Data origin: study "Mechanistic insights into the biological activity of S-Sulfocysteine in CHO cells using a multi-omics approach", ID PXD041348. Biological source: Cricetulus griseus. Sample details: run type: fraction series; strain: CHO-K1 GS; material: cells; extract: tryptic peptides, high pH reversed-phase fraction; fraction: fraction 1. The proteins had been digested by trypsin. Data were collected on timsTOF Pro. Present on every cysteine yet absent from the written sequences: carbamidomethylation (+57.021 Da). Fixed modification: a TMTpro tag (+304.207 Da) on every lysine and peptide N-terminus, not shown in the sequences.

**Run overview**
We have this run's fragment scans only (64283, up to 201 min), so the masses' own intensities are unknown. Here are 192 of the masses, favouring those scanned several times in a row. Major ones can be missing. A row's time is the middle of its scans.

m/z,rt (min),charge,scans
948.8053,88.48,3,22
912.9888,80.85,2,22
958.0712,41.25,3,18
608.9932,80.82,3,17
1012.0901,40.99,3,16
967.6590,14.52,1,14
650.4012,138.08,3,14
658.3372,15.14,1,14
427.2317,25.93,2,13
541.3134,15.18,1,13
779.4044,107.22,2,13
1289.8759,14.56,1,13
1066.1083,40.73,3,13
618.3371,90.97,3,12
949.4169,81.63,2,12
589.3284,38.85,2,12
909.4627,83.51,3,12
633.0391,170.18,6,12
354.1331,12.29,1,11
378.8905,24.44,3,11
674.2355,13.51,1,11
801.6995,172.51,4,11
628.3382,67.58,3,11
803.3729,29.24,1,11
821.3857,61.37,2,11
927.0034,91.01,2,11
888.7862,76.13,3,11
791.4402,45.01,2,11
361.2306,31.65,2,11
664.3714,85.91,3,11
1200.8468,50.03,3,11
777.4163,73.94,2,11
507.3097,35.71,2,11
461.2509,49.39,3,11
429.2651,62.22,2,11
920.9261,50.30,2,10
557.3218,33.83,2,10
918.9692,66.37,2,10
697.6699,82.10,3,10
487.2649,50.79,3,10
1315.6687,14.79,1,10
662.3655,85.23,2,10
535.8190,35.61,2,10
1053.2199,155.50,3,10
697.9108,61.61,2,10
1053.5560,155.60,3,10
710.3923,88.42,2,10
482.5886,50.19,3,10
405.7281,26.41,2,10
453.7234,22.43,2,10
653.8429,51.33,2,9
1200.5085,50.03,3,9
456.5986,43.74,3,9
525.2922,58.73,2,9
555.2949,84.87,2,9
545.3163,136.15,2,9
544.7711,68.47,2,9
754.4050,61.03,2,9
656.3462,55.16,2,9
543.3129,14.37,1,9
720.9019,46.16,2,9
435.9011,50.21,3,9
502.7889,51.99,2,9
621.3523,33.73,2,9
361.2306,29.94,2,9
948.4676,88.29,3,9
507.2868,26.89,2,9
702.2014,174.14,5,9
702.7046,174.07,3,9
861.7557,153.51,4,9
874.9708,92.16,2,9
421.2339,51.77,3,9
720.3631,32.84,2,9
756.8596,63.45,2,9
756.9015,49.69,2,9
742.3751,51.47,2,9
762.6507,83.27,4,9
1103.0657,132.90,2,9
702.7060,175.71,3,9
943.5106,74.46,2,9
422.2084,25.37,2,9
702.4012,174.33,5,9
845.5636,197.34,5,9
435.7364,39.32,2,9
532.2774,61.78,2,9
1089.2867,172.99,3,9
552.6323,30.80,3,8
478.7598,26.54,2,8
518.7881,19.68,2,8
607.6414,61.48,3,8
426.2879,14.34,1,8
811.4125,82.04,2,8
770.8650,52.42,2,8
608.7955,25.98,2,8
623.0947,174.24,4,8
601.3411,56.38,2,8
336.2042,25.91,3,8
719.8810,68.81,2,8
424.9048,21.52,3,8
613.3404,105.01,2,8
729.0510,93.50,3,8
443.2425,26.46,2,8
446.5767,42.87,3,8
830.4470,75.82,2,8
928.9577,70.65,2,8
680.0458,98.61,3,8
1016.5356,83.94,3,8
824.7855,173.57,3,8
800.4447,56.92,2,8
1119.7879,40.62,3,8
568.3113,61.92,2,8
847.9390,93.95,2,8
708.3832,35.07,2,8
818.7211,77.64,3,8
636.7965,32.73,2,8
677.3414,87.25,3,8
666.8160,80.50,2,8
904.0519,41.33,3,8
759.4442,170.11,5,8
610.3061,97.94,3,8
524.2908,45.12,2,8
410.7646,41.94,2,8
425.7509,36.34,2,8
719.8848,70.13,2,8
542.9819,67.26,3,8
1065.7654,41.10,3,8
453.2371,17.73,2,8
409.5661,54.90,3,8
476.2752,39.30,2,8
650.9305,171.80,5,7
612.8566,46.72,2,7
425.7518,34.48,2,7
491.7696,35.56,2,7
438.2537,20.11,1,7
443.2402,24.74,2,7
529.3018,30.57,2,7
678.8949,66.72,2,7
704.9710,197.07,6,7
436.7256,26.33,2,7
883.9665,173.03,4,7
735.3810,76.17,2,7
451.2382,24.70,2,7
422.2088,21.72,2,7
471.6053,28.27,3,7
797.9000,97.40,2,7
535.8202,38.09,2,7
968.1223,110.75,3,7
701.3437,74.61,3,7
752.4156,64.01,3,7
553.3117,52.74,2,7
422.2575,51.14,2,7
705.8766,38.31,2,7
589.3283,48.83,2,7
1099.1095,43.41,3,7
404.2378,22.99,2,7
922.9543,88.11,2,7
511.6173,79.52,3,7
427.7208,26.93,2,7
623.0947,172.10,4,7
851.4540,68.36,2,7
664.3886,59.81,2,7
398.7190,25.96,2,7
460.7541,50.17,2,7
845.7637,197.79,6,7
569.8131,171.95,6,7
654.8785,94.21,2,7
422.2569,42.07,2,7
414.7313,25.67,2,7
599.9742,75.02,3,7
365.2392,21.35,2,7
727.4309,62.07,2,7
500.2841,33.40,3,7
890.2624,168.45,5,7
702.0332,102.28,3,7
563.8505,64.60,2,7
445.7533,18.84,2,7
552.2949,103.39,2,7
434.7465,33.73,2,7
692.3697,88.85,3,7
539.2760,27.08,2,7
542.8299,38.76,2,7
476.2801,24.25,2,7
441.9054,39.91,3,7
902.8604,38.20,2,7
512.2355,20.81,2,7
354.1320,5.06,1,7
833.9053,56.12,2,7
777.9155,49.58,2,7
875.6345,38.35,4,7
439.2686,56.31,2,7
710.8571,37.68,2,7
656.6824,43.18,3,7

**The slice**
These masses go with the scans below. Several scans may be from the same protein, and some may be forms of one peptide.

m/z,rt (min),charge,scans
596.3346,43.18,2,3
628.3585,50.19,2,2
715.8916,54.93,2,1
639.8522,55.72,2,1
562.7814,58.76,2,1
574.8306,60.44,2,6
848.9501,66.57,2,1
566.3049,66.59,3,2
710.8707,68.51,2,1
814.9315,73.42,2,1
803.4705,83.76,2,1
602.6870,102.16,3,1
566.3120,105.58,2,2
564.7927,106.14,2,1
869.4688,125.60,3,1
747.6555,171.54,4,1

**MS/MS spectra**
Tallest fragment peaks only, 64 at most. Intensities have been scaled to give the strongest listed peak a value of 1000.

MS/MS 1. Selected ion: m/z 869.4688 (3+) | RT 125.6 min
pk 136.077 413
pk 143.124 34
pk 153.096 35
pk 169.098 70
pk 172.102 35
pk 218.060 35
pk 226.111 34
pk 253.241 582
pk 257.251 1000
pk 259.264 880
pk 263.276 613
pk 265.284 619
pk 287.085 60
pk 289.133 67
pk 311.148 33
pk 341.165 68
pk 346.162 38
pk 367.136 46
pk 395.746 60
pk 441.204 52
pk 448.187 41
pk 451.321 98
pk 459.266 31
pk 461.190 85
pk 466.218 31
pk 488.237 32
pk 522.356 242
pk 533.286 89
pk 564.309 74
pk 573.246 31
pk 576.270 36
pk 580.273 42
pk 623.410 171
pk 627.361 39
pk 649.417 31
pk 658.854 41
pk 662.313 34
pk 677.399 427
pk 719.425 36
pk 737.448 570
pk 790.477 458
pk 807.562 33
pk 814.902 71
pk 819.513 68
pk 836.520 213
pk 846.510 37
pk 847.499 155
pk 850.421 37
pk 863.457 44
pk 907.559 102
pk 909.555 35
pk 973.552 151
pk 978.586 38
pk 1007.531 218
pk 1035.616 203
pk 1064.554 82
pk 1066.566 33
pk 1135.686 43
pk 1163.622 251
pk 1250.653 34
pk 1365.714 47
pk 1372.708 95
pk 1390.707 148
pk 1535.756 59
Top candidate: VCLLGCGVSTGYGAAVNTAK - 0.99
Marked peaks:
- 136.077: Y immonium
- 218.060: internal GC
- 451.321: y1
- 522.356: y2
- 564.309: b2
- 623.410: y3
- 677.399: b3
- 719.425: y4-H2O
- 737.448: y4
- 790.477: b4
- 819.513: a5
- 836.520: y5
- 847.499: b5
- 863.457: precursor-H2O+++
- 907.559: y6
- 978.586: y7
- 1007.531: b6
- 1035.616: y8
- 1064.554: b7
- 1163.622: b8
- 1250.653: b9
- 1390.707: b11-H2O

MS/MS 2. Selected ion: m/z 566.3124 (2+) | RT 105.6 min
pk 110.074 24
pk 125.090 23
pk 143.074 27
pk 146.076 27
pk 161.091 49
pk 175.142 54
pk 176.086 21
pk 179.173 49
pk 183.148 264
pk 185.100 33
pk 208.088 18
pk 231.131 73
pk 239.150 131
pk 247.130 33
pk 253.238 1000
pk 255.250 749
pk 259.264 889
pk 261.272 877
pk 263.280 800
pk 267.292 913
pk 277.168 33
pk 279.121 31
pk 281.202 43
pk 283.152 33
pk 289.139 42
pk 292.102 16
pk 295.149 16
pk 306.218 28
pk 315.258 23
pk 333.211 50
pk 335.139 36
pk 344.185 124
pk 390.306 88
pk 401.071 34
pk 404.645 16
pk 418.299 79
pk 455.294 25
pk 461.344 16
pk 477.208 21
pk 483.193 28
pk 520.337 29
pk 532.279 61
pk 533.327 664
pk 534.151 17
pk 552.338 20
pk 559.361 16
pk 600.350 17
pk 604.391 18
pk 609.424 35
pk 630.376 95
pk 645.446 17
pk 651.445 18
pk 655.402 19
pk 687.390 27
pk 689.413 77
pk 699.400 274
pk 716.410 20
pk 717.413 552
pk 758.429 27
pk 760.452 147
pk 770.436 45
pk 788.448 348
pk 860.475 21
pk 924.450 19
Top candidate: IDPSAPLD - 0.99
Marked peaks:
- 247.130: y2
- 344.185: y3
- 390.306: a1
- 418.299: b1
- 533.327: b2
- 630.376: b3
- 689.413: a4
- 699.400: b4-H2O
- 717.413: b4
- 760.452: a5
- 770.436: b5-H2O
- 788.448: b5

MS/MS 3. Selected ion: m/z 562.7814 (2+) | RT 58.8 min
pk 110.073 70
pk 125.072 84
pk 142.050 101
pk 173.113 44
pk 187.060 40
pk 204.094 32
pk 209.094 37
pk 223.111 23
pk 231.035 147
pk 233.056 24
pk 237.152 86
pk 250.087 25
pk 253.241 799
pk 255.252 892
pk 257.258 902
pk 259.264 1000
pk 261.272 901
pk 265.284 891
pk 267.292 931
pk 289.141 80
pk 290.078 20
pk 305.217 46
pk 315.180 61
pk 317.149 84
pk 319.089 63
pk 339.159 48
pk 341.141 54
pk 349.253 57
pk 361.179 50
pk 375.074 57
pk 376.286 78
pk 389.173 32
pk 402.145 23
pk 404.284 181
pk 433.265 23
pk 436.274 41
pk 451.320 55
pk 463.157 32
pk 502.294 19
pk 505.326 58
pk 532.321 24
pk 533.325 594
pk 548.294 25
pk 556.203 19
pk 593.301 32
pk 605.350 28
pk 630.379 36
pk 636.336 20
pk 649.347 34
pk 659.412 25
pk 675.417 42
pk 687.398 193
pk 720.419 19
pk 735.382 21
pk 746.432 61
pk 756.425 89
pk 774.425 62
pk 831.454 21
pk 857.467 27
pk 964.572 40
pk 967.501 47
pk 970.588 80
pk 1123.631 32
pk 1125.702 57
Top candidate: VEPGSTCA - 0.75
Marked peaks:
- 250.087: y2
- 305.217: cleaved tag
- 376.286: a1
- 404.284: b1
- 505.326: a2
- 533.325: b2
- 630.379: b3
- 687.398: b4
- 746.432: a5
- 756.425: b5-H2O
- 774.425: b5
- 857.467: b6-H2O

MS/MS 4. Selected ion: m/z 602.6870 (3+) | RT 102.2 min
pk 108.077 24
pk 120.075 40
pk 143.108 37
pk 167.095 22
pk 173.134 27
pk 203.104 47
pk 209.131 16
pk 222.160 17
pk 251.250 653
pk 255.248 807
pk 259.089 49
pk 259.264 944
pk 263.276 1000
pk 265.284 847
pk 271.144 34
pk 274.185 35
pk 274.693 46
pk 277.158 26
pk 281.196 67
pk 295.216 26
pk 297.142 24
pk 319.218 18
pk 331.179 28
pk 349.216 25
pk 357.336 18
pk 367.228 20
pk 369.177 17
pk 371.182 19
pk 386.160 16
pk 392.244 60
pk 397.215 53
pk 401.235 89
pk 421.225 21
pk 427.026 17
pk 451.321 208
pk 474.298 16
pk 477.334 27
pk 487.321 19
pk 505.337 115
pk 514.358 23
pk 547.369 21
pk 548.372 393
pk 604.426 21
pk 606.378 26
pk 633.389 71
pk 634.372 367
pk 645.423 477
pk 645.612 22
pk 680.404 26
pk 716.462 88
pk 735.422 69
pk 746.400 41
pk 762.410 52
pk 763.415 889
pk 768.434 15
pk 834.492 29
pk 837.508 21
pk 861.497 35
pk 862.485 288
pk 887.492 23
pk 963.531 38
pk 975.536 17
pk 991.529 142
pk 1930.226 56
Top candidate: SIEEVEVAPPK - 0.99
Marked peaks:
- 274.693: y2++
- 392.244: b1
- 451.321: y1
- 477.334: a2
- 487.321: b2-H2O
- 505.337: b2
- 548.372: y2
- 606.378: a3
- 634.372: b3
- 645.423: y3
- 716.462: y4
- 735.422: a4
- 763.415: b4
- 834.492: a5
- 862.485: b5
- 963.531: a6
- 991.529: b6

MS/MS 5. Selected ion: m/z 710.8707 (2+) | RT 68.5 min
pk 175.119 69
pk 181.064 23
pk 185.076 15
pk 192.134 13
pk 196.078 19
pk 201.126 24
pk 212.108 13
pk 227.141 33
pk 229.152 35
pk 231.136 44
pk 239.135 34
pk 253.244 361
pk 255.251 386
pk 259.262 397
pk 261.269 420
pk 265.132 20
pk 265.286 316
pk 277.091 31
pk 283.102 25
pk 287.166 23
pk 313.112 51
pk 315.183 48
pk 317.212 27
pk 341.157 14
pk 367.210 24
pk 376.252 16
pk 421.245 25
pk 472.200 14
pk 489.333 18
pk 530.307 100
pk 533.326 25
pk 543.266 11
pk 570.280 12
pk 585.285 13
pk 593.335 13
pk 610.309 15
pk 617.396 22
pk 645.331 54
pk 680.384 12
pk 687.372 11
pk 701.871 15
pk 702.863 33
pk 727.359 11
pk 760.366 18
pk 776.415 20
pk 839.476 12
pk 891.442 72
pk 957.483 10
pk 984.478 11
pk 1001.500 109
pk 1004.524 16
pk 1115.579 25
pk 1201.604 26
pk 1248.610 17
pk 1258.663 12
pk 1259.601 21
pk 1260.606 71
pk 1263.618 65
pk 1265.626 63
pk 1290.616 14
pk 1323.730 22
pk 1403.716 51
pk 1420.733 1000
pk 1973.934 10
Top candidate: DLQDDIQNR - 0.90
Marked peaks:
- 175.119: y1
- 530.307: y4
- 533.326: b2
- 645.331: y5
- 701.871: precursor-H2O++
- 760.366: y6
- 776.415: b4
- 891.442: b5
- 984.478: y8-NH3
- 1001.500: y8
- 1004.524: b6
- 1420.733: precursor

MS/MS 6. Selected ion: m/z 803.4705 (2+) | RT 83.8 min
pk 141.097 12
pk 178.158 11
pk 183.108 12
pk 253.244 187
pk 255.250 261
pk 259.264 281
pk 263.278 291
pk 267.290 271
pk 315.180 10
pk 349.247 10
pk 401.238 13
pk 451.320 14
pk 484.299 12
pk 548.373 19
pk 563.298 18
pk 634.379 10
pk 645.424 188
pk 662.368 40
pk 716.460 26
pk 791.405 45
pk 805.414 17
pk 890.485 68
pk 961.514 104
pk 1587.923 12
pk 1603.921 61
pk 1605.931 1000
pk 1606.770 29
Compared with scan 4, this peptide measures about 200.11 Da lighter. Recurring here: scan 4's y1, y2, y3 and y4. Shifted by that mass: scan 4's b4 to 563.298 (b2 here), b5 to 662.368 (b3 here), b6 to 791.405 (b4 here).
Top candidate: EEVEVAPPK - 0.99
Marked peaks:
- 451.320: y1
- 548.373: y2
- 563.298: b2
- 634.379: a3
- 645.424: y3
- 662.368: b3
- 716.460: y4
- 791.405: b4
- 890.485: b5
- 961.514: b6
- 1605.931: precursor

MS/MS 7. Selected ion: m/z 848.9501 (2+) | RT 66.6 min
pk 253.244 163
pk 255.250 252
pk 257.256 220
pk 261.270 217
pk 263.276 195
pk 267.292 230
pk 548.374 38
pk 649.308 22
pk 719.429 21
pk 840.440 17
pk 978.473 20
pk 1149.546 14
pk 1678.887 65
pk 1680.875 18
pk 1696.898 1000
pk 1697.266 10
Top candidate: NDDITDGNPK - 0.90
Marked peaks:
- 548.374: y2
- 649.308: b3
- 719.429: y4
- 840.440: precursor-NH3++
- 978.473: b6
- 1149.546: b8
- 1696.898: precursor

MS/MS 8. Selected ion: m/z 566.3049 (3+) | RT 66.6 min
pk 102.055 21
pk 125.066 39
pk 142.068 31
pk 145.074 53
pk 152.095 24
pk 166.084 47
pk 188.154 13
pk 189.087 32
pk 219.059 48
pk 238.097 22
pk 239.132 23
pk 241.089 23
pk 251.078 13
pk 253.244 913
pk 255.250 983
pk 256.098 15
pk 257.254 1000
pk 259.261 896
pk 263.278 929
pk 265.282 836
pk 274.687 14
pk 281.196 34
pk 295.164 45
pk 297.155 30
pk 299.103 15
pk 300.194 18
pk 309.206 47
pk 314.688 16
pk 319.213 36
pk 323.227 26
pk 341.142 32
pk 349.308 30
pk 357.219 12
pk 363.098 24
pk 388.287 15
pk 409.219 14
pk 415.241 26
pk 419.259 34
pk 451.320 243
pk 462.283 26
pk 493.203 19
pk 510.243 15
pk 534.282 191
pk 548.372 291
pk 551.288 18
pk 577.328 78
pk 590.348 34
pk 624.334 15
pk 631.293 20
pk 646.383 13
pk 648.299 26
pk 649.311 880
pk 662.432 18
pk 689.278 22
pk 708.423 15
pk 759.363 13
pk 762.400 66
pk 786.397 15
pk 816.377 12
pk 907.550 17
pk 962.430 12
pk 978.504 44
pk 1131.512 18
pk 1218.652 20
Top candidate: NDDITDGNPK - 0.99
Marked peaks:
- 274.687: y2++
- 409.219: y5-NH3++
- 419.259: b1
- 451.320: y1
- 534.282: b2
- 548.372: y2
- 631.293: b3-H2O
- 649.311: b3
- 762.400: b4
- 1131.512: b8-H2O

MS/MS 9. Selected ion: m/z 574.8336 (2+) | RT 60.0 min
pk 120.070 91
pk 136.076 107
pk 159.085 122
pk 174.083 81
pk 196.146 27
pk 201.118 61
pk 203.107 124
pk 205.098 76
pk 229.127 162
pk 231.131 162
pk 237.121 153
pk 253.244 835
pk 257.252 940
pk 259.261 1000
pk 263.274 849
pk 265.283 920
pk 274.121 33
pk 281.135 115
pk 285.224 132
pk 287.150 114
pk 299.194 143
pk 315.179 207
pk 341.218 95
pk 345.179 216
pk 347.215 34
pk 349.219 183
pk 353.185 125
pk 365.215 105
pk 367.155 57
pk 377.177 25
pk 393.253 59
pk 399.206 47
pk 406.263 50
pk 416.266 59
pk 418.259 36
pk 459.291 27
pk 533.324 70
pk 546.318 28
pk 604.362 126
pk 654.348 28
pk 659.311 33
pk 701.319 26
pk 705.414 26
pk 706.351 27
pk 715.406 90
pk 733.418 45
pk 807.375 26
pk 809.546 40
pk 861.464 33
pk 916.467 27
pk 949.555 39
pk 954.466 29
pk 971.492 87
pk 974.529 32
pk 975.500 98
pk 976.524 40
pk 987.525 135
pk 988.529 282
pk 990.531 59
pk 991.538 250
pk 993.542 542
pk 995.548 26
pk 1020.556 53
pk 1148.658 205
Top candidate: EVAEQLR - 0.90
Marked peaks:
- 406.263: a1
- 416.266: y3
- 533.324: b2
- 604.362: b3
- 705.414: a4
- 715.406: y6
- 733.418: b4
- 861.464: b5
- 974.529: b6
- 1148.658: precursor

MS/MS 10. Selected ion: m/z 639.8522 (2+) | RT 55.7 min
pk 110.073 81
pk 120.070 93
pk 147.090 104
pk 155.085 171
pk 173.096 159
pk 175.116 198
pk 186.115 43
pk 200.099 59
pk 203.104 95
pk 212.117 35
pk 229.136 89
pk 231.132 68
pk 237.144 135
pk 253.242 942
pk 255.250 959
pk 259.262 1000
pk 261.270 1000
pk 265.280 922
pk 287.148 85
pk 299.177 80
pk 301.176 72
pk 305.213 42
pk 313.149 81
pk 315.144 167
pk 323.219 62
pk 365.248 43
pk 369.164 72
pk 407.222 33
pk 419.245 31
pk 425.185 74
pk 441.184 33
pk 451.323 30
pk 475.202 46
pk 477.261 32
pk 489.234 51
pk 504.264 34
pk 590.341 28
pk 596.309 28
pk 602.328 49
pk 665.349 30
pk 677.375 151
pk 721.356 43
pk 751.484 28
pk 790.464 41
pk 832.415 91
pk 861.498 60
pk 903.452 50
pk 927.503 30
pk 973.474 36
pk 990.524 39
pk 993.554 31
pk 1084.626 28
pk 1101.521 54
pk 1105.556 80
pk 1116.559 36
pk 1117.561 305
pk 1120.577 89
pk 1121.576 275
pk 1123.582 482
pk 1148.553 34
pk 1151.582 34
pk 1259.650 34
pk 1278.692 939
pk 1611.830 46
Top candidate: AATELAENR - 0.90
Marked peaks:
- 175.116: y1
- 305.213: cleaved tag
- 489.234: y4
- 602.328: y5
- 677.375: b4
- 790.464: b5
- 832.415: y7
- 861.498: b6
- 903.452: y8
- 990.524: b7
- 1278.692: precursor

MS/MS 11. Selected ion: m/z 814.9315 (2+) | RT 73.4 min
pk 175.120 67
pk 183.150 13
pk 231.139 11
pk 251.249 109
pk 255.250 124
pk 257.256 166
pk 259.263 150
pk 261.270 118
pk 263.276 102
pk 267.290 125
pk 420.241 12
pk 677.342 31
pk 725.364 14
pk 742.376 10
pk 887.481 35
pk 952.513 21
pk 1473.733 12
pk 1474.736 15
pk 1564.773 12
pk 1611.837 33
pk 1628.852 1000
Top candidate: DQEPIPQNIDR - 0.90
Marked peaks:
- 175.120: y1
- 420.241: b1
- 677.342: b3
- 725.364: y6-NH3
- 742.376: y6
- 887.481: b5
- 952.513: y8
- 1628.852: precursor

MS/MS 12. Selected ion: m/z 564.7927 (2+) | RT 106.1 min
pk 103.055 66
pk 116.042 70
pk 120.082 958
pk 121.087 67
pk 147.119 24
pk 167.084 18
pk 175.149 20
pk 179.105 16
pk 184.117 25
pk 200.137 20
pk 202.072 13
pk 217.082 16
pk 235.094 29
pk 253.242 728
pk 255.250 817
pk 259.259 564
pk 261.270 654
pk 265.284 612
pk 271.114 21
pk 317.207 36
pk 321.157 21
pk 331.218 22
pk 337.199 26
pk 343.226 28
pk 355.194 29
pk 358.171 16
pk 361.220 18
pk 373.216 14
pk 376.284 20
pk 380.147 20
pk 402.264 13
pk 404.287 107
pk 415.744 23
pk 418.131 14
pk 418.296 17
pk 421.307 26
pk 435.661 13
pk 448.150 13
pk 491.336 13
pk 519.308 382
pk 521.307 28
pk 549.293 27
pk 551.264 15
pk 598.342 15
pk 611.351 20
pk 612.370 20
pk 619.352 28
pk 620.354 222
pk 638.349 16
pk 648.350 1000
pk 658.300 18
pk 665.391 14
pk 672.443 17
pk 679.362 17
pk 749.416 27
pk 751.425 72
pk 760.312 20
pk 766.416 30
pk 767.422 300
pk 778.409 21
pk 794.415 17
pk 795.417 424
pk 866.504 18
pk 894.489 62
Top candidate: VDEFVTD - 0.90
Marked peaks:
- 120.082: F immonium
- 121.087: F immonium isotope
- 217.082: y2-H2O
- 235.094: y2
- 376.284: a1
- 404.287: b1
- 519.308: b2
- 620.354: a3
- 648.350: b3
- 767.422: a4
- 795.417: b4
- 894.489: b5

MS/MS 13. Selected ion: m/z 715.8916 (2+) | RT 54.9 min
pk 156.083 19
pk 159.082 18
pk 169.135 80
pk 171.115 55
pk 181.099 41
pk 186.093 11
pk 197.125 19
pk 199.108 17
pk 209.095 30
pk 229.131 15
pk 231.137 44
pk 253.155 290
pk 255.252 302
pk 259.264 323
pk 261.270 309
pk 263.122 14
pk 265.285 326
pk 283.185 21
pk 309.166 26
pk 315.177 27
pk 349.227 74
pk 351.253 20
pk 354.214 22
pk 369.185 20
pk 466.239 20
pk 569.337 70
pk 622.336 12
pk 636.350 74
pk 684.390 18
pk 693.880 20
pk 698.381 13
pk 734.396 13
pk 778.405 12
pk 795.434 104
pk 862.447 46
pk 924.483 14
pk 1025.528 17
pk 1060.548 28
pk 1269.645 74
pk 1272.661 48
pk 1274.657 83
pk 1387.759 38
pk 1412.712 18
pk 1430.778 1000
Top candidate: TTEPEPTPVR - 0.90
Marked peaks:
- 354.214: y3-NH3
- 569.337: y5
- 636.350: b3
- 698.381: y6
- 778.405: y7-NH3
- 795.434: y7
- 862.447: b5
- 924.483: y8
- 1025.528: y9
- 1060.548: b7
- 1430.778: precursor

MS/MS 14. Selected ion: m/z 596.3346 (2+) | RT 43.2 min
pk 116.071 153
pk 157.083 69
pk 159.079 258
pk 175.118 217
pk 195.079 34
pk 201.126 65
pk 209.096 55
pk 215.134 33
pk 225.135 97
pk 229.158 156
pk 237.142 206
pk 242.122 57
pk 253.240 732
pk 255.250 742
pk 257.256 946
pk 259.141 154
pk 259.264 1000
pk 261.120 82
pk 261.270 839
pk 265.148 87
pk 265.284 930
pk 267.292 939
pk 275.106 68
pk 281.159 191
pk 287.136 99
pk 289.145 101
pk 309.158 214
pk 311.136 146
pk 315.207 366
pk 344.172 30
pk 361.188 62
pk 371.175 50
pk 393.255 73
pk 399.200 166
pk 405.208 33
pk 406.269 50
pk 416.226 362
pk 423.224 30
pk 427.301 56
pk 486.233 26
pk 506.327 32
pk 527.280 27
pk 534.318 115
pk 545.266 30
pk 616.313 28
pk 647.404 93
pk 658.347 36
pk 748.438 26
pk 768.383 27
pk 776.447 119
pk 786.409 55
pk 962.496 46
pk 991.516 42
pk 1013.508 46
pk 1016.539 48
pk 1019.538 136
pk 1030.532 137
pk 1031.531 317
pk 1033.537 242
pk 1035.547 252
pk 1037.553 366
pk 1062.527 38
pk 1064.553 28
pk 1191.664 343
Top candidate: TQIEPGSR - 0.90
Marked peaks:
- 175.118: y1
- 399.200: y4-NH3
- 406.269: b1
- 416.226: y4
- 506.327: a2
- 534.318: b2
- 545.266: y5
- 647.404: b3
- 658.347: y6
- 776.447: b4
- 786.409: y7
- 1191.664: precursor

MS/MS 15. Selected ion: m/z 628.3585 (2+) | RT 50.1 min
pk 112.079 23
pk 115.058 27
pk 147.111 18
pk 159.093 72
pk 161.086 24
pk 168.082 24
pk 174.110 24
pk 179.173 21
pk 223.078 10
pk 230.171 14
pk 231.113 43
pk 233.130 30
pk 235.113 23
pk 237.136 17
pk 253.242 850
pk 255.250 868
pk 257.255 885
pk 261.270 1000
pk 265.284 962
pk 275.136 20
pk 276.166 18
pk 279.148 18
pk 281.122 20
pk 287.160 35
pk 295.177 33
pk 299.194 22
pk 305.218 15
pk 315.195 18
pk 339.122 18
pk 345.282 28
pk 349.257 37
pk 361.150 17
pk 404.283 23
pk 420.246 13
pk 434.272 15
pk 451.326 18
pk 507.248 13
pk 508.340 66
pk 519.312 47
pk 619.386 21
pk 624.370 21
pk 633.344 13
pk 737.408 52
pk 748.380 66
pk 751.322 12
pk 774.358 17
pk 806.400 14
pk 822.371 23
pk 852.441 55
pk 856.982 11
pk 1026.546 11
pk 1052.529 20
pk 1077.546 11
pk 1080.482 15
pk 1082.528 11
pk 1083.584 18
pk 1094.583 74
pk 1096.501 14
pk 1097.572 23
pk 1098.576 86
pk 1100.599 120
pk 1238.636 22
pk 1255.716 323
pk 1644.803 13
Top candidate: VDDGGGK - 0.35
Marked peaks:
- 404.283: b1
- 451.326: y1
- 508.340: y2
- 519.312: b2
- 737.408: y5
- 748.380: b5
- 852.441: y6
- 1255.716: precursor

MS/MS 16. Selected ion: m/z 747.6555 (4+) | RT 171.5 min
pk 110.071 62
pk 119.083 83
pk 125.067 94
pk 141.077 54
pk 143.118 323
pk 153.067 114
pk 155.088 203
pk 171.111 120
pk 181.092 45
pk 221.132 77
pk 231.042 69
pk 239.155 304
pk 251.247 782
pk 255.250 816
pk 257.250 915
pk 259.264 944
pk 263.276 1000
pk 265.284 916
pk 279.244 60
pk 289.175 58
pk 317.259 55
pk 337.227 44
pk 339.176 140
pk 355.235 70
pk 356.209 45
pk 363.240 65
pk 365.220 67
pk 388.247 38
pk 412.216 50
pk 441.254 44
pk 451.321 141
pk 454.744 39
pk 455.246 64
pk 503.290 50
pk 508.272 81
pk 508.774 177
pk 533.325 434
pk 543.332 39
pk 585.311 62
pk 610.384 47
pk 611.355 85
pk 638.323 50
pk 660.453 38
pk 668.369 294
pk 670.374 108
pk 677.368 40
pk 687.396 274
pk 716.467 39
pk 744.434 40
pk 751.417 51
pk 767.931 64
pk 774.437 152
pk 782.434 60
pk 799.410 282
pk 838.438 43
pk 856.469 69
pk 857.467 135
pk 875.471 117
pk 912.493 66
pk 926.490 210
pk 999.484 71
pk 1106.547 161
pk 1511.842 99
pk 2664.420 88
Top candidate: VEPGSTCAVFGLGGVGLAVIMGCK - 0.90
Marked peaks:
- 451.321: y1
- 533.325: b2
- 611.355: y2
- 668.369: y3
- 687.396: b4
- 774.437: b5
- 799.410: y4
- 857.467: b6-H2O
- 875.471: b6
- 912.493: y5
- 1106.547: b8

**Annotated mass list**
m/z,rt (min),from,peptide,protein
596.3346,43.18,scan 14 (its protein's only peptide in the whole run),TQIEPGSR,Ptrh2 (rests on one peptide)
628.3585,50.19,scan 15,VDDGGGK (only a guess),"Ifngr1, if the peptide is right"
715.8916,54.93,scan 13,TTEPEPTPVR,Ifngr1
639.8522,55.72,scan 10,AATELAENR,Macf1
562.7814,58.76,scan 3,VEPGSTCA (uncertain),"Adh5, if the peptide is right"
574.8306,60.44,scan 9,EVAEQLR,Macf1
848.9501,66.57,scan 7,NDDITDGNPK,Macf1
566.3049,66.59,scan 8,NDDITDGNPK,Macf1
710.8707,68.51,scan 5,DLQDDIQNR,Macf1
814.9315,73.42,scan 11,DQEPIPQNIDR,Macf1
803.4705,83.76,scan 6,EEVEVAPPK,Adh5
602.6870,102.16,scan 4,SIEEVEVAPPK,Adh5
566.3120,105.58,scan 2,IDPSAPLD,Adh5
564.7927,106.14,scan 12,VDEFVTD,Adh5
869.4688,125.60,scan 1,VCLLGCGVSTGYGAAVNTAK,Adh5
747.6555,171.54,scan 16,VEPGSTCAVFGLGGVGLAVIMGCK,Adh5

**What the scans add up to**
- Scans 1, 2, 4, 6, 12 and 16: 6 peptides of S-(hydroxymethyl)glutathione dehydrogenase (Adh5, A0A061ILB4). These scans cover residues 21-31, 160-167, 169-212 and 342-348 of its 374 residues. Scan 3 may belong here too.
- Scans 5, 7, 8, 9, 10 and 11: 5 peptides of Actin cross-linking family 7 (Macf1, A0A9J7GP70). These scans cover residues 158-167, 1226-1232, 3622-3630, 3702-3710 and 6974-6984 of its 7463 residues.